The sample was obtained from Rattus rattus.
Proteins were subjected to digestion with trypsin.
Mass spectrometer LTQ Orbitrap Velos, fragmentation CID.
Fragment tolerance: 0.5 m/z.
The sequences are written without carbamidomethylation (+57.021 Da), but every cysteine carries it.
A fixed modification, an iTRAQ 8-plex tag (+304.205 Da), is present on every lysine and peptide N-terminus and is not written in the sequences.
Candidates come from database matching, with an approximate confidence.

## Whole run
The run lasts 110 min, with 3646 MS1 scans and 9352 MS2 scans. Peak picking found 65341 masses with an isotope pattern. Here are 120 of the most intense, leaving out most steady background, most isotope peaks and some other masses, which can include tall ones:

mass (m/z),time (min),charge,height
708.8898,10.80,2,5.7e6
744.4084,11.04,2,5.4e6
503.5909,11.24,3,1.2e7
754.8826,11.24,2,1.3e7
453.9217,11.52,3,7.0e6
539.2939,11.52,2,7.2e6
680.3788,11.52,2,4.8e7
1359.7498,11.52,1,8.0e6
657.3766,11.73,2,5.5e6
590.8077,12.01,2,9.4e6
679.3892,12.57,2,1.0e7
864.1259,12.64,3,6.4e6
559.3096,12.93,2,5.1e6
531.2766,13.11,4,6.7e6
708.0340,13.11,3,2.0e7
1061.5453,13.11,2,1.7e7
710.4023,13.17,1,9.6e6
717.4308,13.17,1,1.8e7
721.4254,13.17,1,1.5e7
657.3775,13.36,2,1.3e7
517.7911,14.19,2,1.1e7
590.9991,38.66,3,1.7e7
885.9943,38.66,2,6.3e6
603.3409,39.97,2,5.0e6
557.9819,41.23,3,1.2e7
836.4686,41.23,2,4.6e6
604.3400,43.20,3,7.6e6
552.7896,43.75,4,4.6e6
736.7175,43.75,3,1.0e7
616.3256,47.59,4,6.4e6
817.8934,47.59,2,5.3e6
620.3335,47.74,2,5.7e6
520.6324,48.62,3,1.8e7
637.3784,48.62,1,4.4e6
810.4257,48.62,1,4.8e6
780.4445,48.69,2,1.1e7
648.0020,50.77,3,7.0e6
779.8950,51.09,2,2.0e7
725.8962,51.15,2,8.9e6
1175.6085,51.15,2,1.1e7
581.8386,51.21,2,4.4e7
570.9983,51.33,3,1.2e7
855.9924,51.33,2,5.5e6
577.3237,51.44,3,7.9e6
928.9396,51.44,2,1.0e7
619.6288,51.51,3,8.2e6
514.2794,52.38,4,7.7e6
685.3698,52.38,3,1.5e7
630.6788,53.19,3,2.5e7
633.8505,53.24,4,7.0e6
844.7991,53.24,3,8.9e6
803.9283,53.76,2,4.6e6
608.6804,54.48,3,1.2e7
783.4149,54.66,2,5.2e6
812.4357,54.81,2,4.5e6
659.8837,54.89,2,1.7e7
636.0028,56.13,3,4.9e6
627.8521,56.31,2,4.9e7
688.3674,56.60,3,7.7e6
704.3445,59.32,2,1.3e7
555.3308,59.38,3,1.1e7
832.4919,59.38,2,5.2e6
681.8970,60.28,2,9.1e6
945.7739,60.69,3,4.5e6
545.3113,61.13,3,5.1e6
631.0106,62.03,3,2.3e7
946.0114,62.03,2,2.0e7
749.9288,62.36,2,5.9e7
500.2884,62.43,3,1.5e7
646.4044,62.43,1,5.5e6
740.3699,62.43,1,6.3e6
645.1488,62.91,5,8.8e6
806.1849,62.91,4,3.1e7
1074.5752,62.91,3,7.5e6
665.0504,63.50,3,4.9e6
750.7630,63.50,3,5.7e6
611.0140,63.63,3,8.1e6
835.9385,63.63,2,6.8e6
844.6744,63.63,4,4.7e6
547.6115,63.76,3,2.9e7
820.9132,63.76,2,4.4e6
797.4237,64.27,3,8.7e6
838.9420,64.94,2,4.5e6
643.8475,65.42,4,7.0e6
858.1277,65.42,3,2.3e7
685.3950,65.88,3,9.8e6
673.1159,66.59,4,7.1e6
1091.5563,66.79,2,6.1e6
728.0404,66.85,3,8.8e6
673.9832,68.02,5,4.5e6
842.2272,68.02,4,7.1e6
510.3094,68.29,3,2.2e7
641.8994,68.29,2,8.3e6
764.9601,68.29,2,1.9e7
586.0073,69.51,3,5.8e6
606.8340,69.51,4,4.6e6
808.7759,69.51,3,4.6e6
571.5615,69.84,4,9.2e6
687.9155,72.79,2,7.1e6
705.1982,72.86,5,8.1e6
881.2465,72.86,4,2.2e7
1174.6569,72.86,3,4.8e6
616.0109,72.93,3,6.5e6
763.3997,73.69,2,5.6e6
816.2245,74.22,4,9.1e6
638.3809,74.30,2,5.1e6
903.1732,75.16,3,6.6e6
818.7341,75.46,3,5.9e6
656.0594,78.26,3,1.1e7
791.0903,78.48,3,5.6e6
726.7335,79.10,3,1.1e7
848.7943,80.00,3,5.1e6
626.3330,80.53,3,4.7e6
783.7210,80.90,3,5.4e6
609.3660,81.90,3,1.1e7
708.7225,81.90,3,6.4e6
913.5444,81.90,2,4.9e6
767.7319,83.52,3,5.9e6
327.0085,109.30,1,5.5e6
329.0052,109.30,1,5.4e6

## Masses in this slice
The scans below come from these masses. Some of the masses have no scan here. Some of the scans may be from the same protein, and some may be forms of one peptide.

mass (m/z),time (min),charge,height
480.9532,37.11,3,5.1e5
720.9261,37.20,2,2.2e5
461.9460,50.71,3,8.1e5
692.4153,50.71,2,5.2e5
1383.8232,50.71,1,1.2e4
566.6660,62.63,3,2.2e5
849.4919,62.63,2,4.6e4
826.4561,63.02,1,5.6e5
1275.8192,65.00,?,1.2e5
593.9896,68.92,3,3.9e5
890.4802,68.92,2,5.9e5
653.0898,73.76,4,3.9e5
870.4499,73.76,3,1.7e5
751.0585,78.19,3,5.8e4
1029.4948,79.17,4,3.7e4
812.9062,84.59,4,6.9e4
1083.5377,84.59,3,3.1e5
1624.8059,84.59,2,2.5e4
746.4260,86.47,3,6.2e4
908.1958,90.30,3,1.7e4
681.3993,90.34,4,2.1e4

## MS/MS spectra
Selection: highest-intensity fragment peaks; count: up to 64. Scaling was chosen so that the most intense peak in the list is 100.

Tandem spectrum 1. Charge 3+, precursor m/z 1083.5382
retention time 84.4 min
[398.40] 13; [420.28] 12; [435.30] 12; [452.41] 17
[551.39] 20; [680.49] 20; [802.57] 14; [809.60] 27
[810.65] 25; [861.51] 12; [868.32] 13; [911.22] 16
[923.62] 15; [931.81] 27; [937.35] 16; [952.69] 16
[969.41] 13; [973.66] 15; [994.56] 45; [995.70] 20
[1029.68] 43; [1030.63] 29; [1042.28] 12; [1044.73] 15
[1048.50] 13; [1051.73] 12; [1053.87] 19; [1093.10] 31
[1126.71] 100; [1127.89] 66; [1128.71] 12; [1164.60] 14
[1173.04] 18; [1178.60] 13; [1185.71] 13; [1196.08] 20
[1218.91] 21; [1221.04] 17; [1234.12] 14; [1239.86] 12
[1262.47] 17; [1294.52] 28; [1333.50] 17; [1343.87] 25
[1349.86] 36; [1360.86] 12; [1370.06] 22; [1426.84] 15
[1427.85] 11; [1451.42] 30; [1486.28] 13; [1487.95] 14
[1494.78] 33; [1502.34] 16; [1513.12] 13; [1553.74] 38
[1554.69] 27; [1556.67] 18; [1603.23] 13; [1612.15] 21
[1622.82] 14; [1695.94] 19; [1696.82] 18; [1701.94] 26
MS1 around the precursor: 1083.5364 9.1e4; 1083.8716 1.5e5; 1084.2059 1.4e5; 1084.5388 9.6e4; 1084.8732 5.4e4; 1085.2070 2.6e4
Match: GQGVYLGM[+15.9949]PGCLPAYDALAGQFIEASSR
ID confidence: fairly high, 90%
From: Endoplasmic reticulum resident protein 29 (Erp29, P52555, Rattus norvegicus)
Labelled peaks: 420.28 y4 | 809.60 y7 or b5 | 861.51 b14(2+) | 994.56 y9 | 995.70 y9 iso1 | 1126.71 b8 | 1127.89 b8 iso1 | 1178.60 y11 | 1221.04 b21(2+) or y23(2+) | 1294.52 b22(2+) | 1553.74 b12 | 1554.69 b12 iso1 | 1695.94 y16 | 1696.82 y16 iso1

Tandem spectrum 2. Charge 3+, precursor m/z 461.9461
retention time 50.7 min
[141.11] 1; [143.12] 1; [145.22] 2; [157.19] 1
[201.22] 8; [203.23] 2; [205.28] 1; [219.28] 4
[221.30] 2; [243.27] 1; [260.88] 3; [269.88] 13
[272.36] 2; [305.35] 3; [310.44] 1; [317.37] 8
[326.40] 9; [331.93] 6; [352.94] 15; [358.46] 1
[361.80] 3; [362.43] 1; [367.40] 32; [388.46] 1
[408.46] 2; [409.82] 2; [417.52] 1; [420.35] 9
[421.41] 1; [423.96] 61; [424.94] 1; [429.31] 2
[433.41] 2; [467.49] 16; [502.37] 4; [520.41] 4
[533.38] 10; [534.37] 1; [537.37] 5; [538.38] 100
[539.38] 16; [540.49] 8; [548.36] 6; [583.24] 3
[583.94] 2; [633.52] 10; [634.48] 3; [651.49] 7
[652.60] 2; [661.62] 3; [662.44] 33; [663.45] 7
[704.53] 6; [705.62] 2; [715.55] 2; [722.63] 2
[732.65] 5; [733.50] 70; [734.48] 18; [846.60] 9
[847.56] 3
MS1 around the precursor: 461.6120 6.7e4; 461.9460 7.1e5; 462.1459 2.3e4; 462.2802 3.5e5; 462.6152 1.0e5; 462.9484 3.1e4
Match: DLEALSK
ID confidence: fairly high, 95%
From: Dystonin (Dst, A0A8I5ZQD4, Rattus norvegicus)
Labelled peaks: 269.88 y2(2+) | 326.40 y3(2+) | 352.94 y4-H2O(2+) | 361.80 y4(2+) | 367.40 b4(2+) | 420.35 b1 | 421.41 b1 iso1 | 423.96 b5(2+) | 467.49 b6(2+) | 520.41 y2-H2O | 533.38 b2 | 534.37 b2 iso1 | 538.38 y2 | 539.38 y2 iso1 | 633.52 y3-H2O | 651.49 y3 | 652.60 y3 iso1 | 662.44 b3 | 663.45 b3 iso1 | 704.53 y4-H2O | 705.62 y4-H2O iso1 | 715.55 b4-H2O | 733.50 b4 | 734.48 b4 iso1 | 846.60 b5 | 847.56 b5 iso1

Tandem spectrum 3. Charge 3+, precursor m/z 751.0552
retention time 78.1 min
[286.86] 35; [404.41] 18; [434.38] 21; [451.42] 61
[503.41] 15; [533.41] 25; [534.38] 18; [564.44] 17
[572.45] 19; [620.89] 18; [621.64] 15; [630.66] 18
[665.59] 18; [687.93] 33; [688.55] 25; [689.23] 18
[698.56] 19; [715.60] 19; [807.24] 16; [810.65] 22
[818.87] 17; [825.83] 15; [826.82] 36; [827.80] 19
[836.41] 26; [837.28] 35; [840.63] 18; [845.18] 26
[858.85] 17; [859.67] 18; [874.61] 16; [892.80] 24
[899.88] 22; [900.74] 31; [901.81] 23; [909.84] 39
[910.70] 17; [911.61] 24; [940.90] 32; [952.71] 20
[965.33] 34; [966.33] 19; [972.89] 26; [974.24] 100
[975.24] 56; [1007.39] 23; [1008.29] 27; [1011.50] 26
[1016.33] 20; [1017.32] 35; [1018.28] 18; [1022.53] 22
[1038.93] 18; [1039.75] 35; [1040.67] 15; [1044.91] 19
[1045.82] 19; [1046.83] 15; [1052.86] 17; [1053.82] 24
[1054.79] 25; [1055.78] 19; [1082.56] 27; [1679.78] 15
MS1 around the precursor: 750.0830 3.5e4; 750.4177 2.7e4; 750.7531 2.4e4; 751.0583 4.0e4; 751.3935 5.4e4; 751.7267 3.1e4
Match: EEW[+31.9898]TEAIQAVADRLQR
ID confidence: very low, 30%
From: RAC-gamma serine/threonine-protein kinase (Akt3, Q63484, Rattus norvegicus), if the peptide is right
Labelled peaks: 286.86 y4(2+) | 434.38 b1 | 572.45 y4 | 620.89 y11(2+) | 840.63 b12(2+) | 845.18 y14(2+) | 909.84 y15(2+) | 1011.50 b5 | 1038.93 b15(2+) | 1082.56 b6 | 1679.78 b12

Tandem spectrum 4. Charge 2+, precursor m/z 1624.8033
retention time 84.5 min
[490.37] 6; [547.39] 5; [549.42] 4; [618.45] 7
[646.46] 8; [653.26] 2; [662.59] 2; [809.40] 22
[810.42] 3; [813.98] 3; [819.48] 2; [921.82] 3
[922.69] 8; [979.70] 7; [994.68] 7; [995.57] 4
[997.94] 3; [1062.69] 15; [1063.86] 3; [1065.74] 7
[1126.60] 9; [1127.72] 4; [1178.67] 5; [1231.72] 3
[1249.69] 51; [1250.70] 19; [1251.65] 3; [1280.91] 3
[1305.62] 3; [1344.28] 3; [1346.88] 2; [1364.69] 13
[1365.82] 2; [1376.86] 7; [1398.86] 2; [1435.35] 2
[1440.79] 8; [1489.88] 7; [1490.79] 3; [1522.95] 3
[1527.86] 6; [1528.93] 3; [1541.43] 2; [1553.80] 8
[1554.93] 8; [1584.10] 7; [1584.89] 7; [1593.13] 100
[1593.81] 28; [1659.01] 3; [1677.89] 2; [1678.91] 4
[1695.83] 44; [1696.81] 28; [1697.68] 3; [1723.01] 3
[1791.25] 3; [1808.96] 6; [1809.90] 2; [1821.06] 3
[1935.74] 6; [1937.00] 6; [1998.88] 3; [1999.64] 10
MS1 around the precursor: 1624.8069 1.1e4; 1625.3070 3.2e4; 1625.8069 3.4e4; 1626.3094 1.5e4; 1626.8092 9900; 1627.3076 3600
Same neutral mass as scan 1, at another charge and at about the same time. Shared peaks include scan 1's b8, b12, y9, y11 and y16.
Match: GQGVYLGM[+15.9949]PGCLPAYDALAGQFIEASSR
ID confidence: high, 99%
From: Endoplasmic reticulum resident protein 29 (Erp29, P52555, Rattus norvegicus)
Labelled peaks: 490.37 b2 | 547.39 b3 | 549.42 y5 | 618.45 a4 | 646.46 b4 | 662.59 y6 | 809.40 y7 or b5 | 922.69 b6 | 979.70 b7 | 994.68 y9 | 995.57 y9 iso1 | 1065.74 y10 | 1126.60 b8 | 1127.72 b8 iso1 | 1178.67 y11 | 1231.72 y12-H2O | 1249.69 y12 | 1250.70 y12 iso1 | 1364.69 y13 | 1365.82 y13 iso1 | 1440.79 b11 | 1527.86 y14 | 1528.93 y14 iso1 | 1553.80 b12 | 1554.93 b12 iso1 | 1677.89 y16-H2O | 1678.91 y16-NH3 | 1695.83 y16 | 1696.81 y16 iso1 | 1808.96 y17 | 1809.90 y17 iso1 | 1999.64 b16

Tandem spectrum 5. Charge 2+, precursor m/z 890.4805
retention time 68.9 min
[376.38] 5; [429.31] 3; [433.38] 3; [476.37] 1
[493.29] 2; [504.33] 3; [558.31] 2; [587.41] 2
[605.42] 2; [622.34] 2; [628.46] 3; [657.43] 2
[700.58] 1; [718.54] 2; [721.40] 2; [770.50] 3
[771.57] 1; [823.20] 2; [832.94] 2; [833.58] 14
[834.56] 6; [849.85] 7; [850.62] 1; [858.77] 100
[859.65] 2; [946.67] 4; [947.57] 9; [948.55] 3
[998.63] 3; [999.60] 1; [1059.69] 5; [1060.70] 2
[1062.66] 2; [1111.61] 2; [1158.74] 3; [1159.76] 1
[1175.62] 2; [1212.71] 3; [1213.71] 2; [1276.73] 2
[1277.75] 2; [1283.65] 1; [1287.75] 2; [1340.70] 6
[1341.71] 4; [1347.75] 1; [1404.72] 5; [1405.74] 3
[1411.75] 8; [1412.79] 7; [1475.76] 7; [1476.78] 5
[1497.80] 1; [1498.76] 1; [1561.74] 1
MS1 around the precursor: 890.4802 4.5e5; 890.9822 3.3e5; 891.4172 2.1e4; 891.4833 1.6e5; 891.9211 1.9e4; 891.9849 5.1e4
Match: AGATLDILVENM[+15.9949]GR
ID confidence: high, 99%
From: Beta-galactosidase (Glb1, A6I3N5, Rattus norvegicus)
Labelled peaks: 376.38 b1 | 433.38 b2 | 493.29 y4 | 504.33 b3 | 587.41 b4-H2O | 605.42 b4 | 622.34 y5 | 718.54 b5 | 721.40 y6 | 833.58 b6 | 946.67 b7 | 947.57 y8 | 948.55 y8 iso1 | 1059.69 b8 | 1060.70 b8 iso1 | 1062.66 y9 | 1158.74 b9 | 1159.76 b9 iso1 | 1175.62 y10 | 1276.73 y11 | 1277.75 y11 iso1 | 1287.75 b10 | 1404.72 y13 | 1405.74 y13 iso1

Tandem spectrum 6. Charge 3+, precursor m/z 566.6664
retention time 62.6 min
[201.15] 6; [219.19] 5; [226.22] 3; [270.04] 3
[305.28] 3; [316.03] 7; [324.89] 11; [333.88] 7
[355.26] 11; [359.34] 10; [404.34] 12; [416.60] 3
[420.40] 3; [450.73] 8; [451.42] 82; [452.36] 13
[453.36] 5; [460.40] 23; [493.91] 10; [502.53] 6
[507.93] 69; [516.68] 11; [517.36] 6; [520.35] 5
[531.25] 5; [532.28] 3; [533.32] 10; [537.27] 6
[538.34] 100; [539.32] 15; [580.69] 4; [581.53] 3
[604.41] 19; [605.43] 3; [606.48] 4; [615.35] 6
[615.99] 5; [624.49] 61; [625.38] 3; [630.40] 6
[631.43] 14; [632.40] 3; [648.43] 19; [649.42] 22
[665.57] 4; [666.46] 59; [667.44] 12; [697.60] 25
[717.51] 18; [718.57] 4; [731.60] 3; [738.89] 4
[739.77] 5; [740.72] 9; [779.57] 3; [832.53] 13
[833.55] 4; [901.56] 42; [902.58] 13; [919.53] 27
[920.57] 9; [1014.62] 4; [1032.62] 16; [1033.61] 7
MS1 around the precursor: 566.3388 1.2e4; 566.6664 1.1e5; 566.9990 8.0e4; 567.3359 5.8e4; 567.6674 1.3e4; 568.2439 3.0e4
Match: VEALDSLQSK
ID confidence: high, 99%
From: Mitofusin-2 (Mfn2, Q8R500, Rattus norvegicus)
Labelled peaks: 226.22 y1(2+) | 333.88 y3(2+) | 359.34 b4(2+) | 404.34 b1 | 451.42 y1 | 452.36 y1 iso1 | 460.40 b6(2+) | 507.93 b7-H2O(2+) | 516.68 b7(2+) | 520.35 y2-H2O | 533.32 b2 | 538.34 y2 | 539.32 y2 iso1 | 604.41 b3 | 605.43 b3 iso1 | 615.35 b9-H2O(2+) | 624.49 b9(2+) | 649.42 y3-NH3 | 666.46 y3 | 667.44 y3 iso1 | 717.51 b4 | 718.57 b4 iso1 | 779.57 y4 | 832.53 b5 | 833.55 b5 iso1 | 901.56 b6-H2O | 902.58 b6-H2O iso1 | 919.53 b6 | 920.57 b6 iso1 | 1014.62 b7-H2O | 1032.62 b7 | 1033.61 b7 iso1

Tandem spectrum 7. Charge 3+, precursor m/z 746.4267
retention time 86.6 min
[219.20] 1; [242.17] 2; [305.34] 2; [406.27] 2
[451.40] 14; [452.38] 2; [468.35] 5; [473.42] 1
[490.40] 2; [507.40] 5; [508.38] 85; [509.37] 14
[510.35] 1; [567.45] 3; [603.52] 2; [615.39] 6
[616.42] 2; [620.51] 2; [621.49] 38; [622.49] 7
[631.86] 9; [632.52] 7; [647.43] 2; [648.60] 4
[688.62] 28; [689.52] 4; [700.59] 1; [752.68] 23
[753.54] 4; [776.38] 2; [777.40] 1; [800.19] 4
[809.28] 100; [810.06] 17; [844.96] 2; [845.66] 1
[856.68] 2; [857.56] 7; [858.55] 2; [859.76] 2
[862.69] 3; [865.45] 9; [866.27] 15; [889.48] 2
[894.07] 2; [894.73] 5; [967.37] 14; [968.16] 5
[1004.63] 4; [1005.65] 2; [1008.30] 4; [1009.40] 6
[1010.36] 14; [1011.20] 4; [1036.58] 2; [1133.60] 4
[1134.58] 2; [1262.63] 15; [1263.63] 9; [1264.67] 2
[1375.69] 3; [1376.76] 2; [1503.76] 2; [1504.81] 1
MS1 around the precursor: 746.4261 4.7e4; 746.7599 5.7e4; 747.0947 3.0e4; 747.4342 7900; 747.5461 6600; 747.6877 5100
Match: YFIEFEELQLLGK
ID confidence: high, 99%
From: eIF-2-alpha kinase GCN2 (Eif2ak4, D4A7V9, Rattus norvegicus)
Labelled peaks: 451.40 y1 | 452.38 y1 iso1 | 468.35 b1 | 490.40 y2-H2O | 508.38 y2 | 509.37 y2 iso1 | 567.45 b6(2+) | 603.52 y3-H2O | 615.39 b2 | 616.42 b2 iso1 | 621.49 y3 | 622.49 y3 iso1 | 631.86 b7(2+) | 688.62 b8(2+) | 752.68 b9(2+) | 800.19 b10-H2O(2+) | 809.28 b10(2+) | 857.56 b4 | 858.55 b4 iso1 | 862.69 y5 | 865.45 b11(2+) | 894.07 b12(2+) | 1004.63 b5 | 1005.65 b5 iso1 | 1133.60 b6 | 1134.58 b6 iso1 | 1262.63 b7 | 1263.63 b7 iso1 | 1375.69 b8 | 1376.76 b8 iso1 | 1503.76 b9 | 1504.81 b9 iso1

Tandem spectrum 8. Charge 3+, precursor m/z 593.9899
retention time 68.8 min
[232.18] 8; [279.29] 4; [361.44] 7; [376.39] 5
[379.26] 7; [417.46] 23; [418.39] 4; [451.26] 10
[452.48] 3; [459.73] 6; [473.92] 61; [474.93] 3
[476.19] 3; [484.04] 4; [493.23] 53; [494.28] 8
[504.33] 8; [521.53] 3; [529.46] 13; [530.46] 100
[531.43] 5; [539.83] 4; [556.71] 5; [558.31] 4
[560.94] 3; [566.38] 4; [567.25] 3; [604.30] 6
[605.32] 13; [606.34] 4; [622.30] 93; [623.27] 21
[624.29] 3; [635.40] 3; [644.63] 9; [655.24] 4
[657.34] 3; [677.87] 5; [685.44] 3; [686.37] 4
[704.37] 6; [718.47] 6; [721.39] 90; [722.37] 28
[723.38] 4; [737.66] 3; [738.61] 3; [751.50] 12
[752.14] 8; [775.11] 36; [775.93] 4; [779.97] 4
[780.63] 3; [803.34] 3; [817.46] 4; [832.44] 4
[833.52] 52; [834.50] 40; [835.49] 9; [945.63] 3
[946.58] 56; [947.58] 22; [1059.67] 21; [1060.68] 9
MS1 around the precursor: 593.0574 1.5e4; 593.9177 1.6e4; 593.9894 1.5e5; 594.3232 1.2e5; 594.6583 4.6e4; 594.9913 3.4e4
Same neutral mass as scan 5, at another charge and at about the same time. The peaks in common include scan 5's b4, b5, b6, b7, b8, y4, y5 and y6.
Match: AGATLDILVENM[+15.9949]GR
ID confidence: high, 99%
From: Beta-galactosidase (Glb1, A6I3N5, Rattus norvegicus)
Labelled peaks: 232.18 y2 | 376.39 b1 | 379.26 y3 | 417.46 b6(2+) or y7(2+) | 473.92 b7(2+) | 476.19 y4-NH3 | 493.23 y4 | 494.28 y4 iso1 | 504.33 b3 | 530.46 b8(2+) | 604.30 y5-H2O | 605.32 b4 | 606.34 b4 iso1 | 622.30 y5 | 623.27 y5 iso1 | 644.63 b10(2+) | 704.37 y6-NH3 | 718.47 b5 | 721.39 y6 | 722.37 y6 iso1 | 775.11 b12(2+) | 817.46 y7-NH3 | 833.52 b6 | 946.58 b7 | 1059.67 b8 | 1060.68 b8 iso1

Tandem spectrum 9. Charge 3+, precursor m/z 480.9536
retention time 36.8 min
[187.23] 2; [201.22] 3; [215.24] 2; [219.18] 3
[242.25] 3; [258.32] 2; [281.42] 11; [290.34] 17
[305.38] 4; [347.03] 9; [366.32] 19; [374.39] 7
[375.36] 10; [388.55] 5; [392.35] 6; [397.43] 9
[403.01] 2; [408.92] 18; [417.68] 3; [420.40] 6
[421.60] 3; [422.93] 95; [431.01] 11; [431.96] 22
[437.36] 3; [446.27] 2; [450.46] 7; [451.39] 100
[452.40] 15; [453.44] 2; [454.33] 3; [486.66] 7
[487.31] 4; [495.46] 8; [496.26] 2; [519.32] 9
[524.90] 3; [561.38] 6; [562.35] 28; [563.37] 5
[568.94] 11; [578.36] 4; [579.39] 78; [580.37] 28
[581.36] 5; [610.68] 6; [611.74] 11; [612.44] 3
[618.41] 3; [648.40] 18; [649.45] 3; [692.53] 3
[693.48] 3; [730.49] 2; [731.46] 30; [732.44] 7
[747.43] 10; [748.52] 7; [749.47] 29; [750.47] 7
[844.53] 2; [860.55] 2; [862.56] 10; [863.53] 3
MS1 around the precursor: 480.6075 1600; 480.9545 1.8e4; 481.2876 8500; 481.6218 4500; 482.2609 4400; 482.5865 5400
Match: DVETLQK
ID confidence: high, 99%
From: Dystonin (Dst, A0A8I5ZQD4, Rattus norvegicus)
Labelled peaks: 290.34 y2(2+) | 347.03 y3(2+) | 366.32 b4-H2O(2+) | 375.36 b4(2+) | 392.35 a1 | 397.43 y4(2+) | 420.40 b1 | 422.93 b5-H2O(2+) | 431.96 b5(2+) | 451.39 y1 | 452.40 y1 iso1 | 519.32 b2 | 561.38 y2-H2O | 562.35 y2-NH3 | 563.37 y2-NH3 iso1 | 579.39 y2 | 580.37 y2 iso1 | 648.40 b3 | 649.45 b3 iso1 | 692.53 y3 | 731.46 b4-H2O | 732.44 b4-H2O iso1 | 749.47 b4 | 750.47 b4 iso1 | 844.53 b5-H2O | 862.56 b5 | 863.53 b5 iso1

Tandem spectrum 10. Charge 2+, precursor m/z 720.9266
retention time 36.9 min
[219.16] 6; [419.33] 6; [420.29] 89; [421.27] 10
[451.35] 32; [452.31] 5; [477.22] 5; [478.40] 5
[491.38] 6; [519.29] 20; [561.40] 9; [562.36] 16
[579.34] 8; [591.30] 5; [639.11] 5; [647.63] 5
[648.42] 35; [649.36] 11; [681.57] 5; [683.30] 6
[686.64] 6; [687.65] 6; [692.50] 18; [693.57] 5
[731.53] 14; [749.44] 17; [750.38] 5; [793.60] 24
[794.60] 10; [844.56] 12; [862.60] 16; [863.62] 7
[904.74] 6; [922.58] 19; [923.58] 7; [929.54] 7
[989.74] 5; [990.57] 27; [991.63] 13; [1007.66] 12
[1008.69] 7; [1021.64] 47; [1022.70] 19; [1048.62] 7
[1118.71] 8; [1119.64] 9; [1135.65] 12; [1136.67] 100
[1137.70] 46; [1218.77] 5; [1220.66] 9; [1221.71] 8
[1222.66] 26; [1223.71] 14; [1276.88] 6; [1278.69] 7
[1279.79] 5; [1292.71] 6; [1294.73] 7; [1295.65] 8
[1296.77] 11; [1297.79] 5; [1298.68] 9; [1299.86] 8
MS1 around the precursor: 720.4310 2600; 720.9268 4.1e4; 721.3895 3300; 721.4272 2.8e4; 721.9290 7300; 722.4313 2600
Same neutral mass as scan 9, in a different charge state and at about the same time. Recurring here: scan 9's b1, b2, b3, b4, b5, y1, y2 and y3.
Match: DVETLQK
ID confidence: high, 99%
From: Dystonin (Dst, A0A8I5ZQD4, Rattus norvegicus)
Labelled peaks: 420.29 b1 | 421.27 b1 iso1 | 451.35 y1 | 452.31 y1 iso1 | 491.38 a2 | 519.29 b2 | 561.40 y2-H2O | 562.36 y2-NH3 | 579.34 y2 | 648.42 b3 | 649.36 b3 iso1 | 692.50 y3 | 693.57 y3 iso1 | 749.44 b4 | 750.38 b4 iso1 | 793.60 y4 | 794.60 y4 iso1 | 844.56 b5-H2O | 862.60 b5 | 863.62 b5 iso1 | 922.58 y5 | 923.58 y5 iso1 | 990.57 b6 | 991.63 b6 iso1 | 1021.64 y6 | 1022.70 y6 iso1

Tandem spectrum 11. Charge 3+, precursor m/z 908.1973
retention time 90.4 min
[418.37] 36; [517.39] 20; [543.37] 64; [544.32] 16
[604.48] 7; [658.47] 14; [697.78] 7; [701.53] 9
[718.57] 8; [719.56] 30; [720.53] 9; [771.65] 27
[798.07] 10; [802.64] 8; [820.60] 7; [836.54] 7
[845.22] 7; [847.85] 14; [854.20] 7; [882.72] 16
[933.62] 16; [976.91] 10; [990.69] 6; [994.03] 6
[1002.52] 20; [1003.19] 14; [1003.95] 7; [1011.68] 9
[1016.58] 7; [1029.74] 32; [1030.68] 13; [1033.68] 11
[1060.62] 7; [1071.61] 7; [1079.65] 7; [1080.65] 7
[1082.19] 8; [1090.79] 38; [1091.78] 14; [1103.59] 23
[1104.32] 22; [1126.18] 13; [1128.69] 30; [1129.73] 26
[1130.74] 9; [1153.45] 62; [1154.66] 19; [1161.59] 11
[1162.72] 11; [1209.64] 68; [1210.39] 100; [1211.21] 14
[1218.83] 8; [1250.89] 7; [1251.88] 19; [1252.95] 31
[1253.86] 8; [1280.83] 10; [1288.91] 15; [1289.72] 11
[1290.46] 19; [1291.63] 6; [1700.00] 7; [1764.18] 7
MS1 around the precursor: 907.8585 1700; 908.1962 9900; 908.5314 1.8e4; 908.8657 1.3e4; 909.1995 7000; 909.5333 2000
Match: LVSDTITQKVEEIDAAILR
ID confidence: high, 99%
From: Dystonin (Dst, A0A8I5ZQD4, Rattus norvegicus)
Labelled peaks: 418.37 b1 | 517.39 b2 | 543.37 y5 | 544.32 y5 iso1 | 604.48 b3 | 658.47 y6 | 701.53 b4-H2O | 719.56 b4 | 720.53 b4 iso1 | 771.65 y7 | 798.07 b9(2+) | 802.64 b5-H2O | 820.60 b5 | 845.22 y12(2+) | 847.85 b10(2+) | 933.62 b6 | 976.91 b12(2+) | 1002.52 y15(2+) | 1016.58 b7-H2O | 1029.74 y9 | 1030.68 y9 iso1 | 1090.79 b14(2+) | 1103.59 y17(2+) | 1126.18 b15(2+) | 1128.69 y10 | 1129.73 y10 iso1 | 1153.45 y18(2+) | 1161.59 b16(2+) | 1162.72 b8 | 1209.64 b17-H2O(2+) or b17-NH3(2+)

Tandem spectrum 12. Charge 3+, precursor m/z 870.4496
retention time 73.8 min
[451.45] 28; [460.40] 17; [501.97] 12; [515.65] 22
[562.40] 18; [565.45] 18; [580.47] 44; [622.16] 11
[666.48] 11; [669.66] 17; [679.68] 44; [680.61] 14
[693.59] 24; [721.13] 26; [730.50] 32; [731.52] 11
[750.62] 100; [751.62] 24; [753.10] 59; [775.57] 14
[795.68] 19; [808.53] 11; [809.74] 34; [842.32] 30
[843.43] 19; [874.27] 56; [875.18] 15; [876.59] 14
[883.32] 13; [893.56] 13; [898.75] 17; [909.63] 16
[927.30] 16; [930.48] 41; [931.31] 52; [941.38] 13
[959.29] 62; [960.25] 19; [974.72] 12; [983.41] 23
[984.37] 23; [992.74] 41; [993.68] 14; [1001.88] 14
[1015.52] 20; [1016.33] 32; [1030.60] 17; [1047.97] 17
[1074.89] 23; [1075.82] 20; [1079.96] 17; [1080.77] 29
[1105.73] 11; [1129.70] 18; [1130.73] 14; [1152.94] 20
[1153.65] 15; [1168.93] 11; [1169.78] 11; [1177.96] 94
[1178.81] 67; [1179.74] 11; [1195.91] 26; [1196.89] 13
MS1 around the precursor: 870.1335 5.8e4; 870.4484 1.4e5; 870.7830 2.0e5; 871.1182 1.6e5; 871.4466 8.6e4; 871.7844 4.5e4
Match: M[+15.9949]YDYHVLDM[+15.9949]IELGIEK
ID confidence: high, 99%
From: Ribosome production factor 2 homolog (Rpf2, A0A8I5ZMX0, Rattus norvegicus)
Labelled peaks: 451.45 y1 | 565.45 b6(2+) | 580.47 y2 | 679.68 b8(2+) | 693.59 y3 | 730.50 b3 | 731.52 b3 iso1 | 750.62 y4 | 751.62 y4 iso1 | 753.10 b9(2+) | 809.74 b10(2+) | 874.27 b11(2+) | 893.56 b4 | 930.48 b12(2+) | 959.29 b13(2+) | 974.72 y6-H2O | 992.74 y6 | 993.68 y6 iso1 | 1030.60 b5 | 1079.96 y15(2+) or b15(2+) | 1105.73 y7 | 1129.70 b6 | 1130.73 b6 iso1

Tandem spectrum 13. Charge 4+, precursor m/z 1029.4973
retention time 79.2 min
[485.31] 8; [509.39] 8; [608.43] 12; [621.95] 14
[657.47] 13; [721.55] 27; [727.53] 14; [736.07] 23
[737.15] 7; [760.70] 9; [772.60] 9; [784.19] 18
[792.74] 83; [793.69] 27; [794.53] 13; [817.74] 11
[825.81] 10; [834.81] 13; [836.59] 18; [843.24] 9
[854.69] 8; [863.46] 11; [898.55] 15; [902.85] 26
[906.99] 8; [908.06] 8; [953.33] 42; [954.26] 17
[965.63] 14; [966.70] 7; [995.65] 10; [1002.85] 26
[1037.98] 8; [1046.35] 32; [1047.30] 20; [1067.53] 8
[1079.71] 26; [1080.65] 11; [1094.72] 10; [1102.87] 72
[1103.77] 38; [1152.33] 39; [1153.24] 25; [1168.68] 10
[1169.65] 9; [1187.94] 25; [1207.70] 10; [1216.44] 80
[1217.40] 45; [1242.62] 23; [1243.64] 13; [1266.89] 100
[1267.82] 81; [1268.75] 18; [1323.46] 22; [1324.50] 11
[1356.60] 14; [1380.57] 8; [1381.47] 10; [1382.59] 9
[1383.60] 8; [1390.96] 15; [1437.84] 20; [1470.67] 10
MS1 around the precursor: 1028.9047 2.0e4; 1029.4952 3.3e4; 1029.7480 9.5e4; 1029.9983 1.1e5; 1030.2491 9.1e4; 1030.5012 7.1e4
Match: GM[+15.9949]VLDENYNNLTGAVISVTGINHDVTSGEHGDYFR
ID confidence: high, 99%
From: Carboxypeptidase N catalytic chain (Cpn1, Q9EQV8, Rattus norvegicus)
Labelled peaks: 485.31 y3 | 509.39 b2 | 608.43 b3 | 657.47 y5 | 721.55 b4 | 760.70 y13(2+) | 817.74 y14(2+) | 836.59 b5 | 906.99 b14(2+) | 953.33 y17(2+) | 965.63 b6 | 966.70 b6 iso1 | 1002.85 y18(2+) | 1046.35 y19(2+) | 1067.53 y9 | 1079.71 b7 | 1080.65 b7 iso1 | 1102.87 y20(2+) | 1152.33 y21(2+) | 1168.68 y10 | 1169.65 y10 iso1 | 1187.94 y22(2+) | 1216.44 y23(2+) | 1242.62 b8 | 1243.64 b8 iso1 | 1266.89 y24(2+) | 1323.46 y25(2+) | 1356.60 b9 | 1380.57 y26(2+) | 1470.67 b10

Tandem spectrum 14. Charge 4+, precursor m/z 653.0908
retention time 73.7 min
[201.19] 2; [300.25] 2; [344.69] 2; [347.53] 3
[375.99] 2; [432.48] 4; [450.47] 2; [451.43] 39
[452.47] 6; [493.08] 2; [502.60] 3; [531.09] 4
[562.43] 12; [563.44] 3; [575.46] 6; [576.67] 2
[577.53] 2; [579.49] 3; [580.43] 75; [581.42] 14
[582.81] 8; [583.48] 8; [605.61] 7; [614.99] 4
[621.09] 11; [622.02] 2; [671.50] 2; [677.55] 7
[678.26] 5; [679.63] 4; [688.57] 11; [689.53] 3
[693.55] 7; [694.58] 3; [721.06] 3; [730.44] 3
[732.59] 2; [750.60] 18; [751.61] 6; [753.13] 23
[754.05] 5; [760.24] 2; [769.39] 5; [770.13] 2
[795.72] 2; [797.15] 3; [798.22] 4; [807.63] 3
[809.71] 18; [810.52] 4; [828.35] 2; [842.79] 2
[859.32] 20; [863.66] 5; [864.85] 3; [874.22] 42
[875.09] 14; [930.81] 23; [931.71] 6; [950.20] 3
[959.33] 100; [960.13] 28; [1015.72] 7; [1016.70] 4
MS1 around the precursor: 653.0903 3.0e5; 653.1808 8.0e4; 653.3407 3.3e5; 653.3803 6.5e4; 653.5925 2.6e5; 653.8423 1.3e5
Same neutral mass as scan 12, in a different charge state and at about the same time. Recurring here: that scan's b10(2+), b11(2+), b12(2+), b13(2+), y1, y2, y3 and y4.
Match: M[+15.9949]YDYHVLDM[+15.9949]IELGIEK
ID confidence: high, 99%
From: Ribosome production factor 2 homolog (Rpf2, A0A8I5ZMX0, Rattus norvegicus)
Labelled peaks: 451.43 y1 | 562.43 y2-H2O | 580.43 y2 | 581.42 y2 iso1 | 693.55 y3 | 694.58 y3 iso1 | 730.44 b3 | 750.60 y4 | 751.61 y4 iso1 | 753.13 b9(2+) | 809.71 b10(2+) | 859.32 y12(2+) | 863.66 y5 | 864.85 y5 iso1 | 874.22 b11(2+) | 930.81 b12(2+) | 959.33 b13(2+) | 1015.72 b14(2+)

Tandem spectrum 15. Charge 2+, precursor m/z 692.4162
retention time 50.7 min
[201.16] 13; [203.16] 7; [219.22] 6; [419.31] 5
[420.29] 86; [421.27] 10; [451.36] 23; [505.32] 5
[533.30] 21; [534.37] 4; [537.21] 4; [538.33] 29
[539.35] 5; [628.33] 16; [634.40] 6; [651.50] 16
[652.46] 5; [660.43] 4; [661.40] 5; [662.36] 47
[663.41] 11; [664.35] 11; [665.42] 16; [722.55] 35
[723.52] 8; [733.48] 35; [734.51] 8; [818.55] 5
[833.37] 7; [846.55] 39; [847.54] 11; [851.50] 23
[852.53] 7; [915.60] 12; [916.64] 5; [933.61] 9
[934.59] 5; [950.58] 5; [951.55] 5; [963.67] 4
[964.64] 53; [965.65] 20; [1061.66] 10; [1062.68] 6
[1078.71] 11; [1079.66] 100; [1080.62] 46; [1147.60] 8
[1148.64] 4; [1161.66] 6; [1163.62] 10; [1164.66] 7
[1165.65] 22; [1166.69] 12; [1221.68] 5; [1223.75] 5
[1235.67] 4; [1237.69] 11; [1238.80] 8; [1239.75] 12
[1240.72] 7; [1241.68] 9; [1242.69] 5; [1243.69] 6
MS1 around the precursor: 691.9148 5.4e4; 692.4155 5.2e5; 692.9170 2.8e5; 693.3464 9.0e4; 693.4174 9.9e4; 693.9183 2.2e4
Same neutral mass as scan 2, in a different charge state and at about the same time. Recurring here: scan 2's b1, b2, b3, b4, b5, y2 and y3.
Match: DLEALSK
ID confidence: high, 99%
From: Dystonin (Dst, A0A8I5ZQD4, Rattus norvegicus)
Labelled peaks: 420.29 b1 | 421.27 b1 iso1 | 451.36 y1 | 505.32 a2 | 533.30 b2 | 534.37 b2 iso1 | 538.33 y2 | 539.35 y2 iso1 | 651.50 y3 | 652.46 y3 iso1 | 662.36 b3 | 663.41 b3 iso1 | 722.55 y4 | 723.52 y4 iso1 | 733.48 b4 | 734.51 b4 iso1 | 818.55 a5 | 846.55 b5 | 847.54 b5 iso1 | 851.50 y5 | 852.53 y5 iso1 | 915.60 b6-H2O | 916.64 b6-H2O iso1 | 933.61 b6 | 934.59 b6 iso1 | 964.64 y6 | 965.65 y6 iso1

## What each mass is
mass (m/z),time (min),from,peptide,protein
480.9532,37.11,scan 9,DVETLQK,Dst
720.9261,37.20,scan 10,DVETLQK,Dst
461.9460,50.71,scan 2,DLEALSK,Dst
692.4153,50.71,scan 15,DLEALSK,Dst
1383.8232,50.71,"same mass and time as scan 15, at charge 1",DLEALSK,Dst
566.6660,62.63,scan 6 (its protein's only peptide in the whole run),VEALDSLQSK,Mfn2 (rests on one peptide)
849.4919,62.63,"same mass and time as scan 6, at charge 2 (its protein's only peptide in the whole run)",VEALDSLQSK,Mfn2 (rests on one peptide)
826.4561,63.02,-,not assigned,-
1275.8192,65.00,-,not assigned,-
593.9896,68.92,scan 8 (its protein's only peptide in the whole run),AGATLDILVENM[+15.9949]GR,Glb1 (rests on one peptide)
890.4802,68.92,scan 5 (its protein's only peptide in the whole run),AGATLDILVENM[+15.9949]GR,Glb1 (rests on one peptide)
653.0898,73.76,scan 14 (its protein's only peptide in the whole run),M[+15.9949]YDYHVLDM[+15.9949]IELGIEK,Rpf2 (rests on one peptide)
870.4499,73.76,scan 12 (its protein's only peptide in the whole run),M[+15.9949]YDYHVLDM[+15.9949]IELGIEK,Rpf2 (rests on one peptide)
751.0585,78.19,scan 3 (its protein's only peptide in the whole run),EEW[+31.9898]TEAIQAVADRLQR (only a guess),"Akt3, if the peptide is right (rests on one peptide)"
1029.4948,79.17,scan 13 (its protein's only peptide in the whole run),GM[+15.9949]VLDENYNNLTGAVISVTGINHDVTSGEHGDYFR,Cpn1 (rests on one peptide)
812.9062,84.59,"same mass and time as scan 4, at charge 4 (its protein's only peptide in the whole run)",GQGVYLGM[+15.9949]PGCLPAYDALAGQFIEASSR,Erp29 (rests on one peptide)
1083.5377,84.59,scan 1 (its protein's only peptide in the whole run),GQGVYLGM[+15.9949]PGCLPAYDALAGQFIEASSR,Erp29 (rests on one peptide)
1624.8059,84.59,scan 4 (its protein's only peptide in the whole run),GQGVYLGM[+15.9949]PGCLPAYDALAGQFIEASSR,Erp29 (rests on one peptide)
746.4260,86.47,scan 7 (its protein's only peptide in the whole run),YFIEFEELQLLGK,Eif2ak4 (rests on one peptide)
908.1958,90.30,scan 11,LVSDTITQKVEEIDAAILR,Dst
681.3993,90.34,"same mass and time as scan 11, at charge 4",LVSDTITQKVEEIDAAILR,Dst

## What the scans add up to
- Scans 2, 9, 10, 11 and 15: 3 peptides of Dystonin (Dst, A0A8I5ZQD4, Rattus norvegicus). These scans cover residues 5296-5302, 5347-5353 and 5904-5922 of its 7701 residues.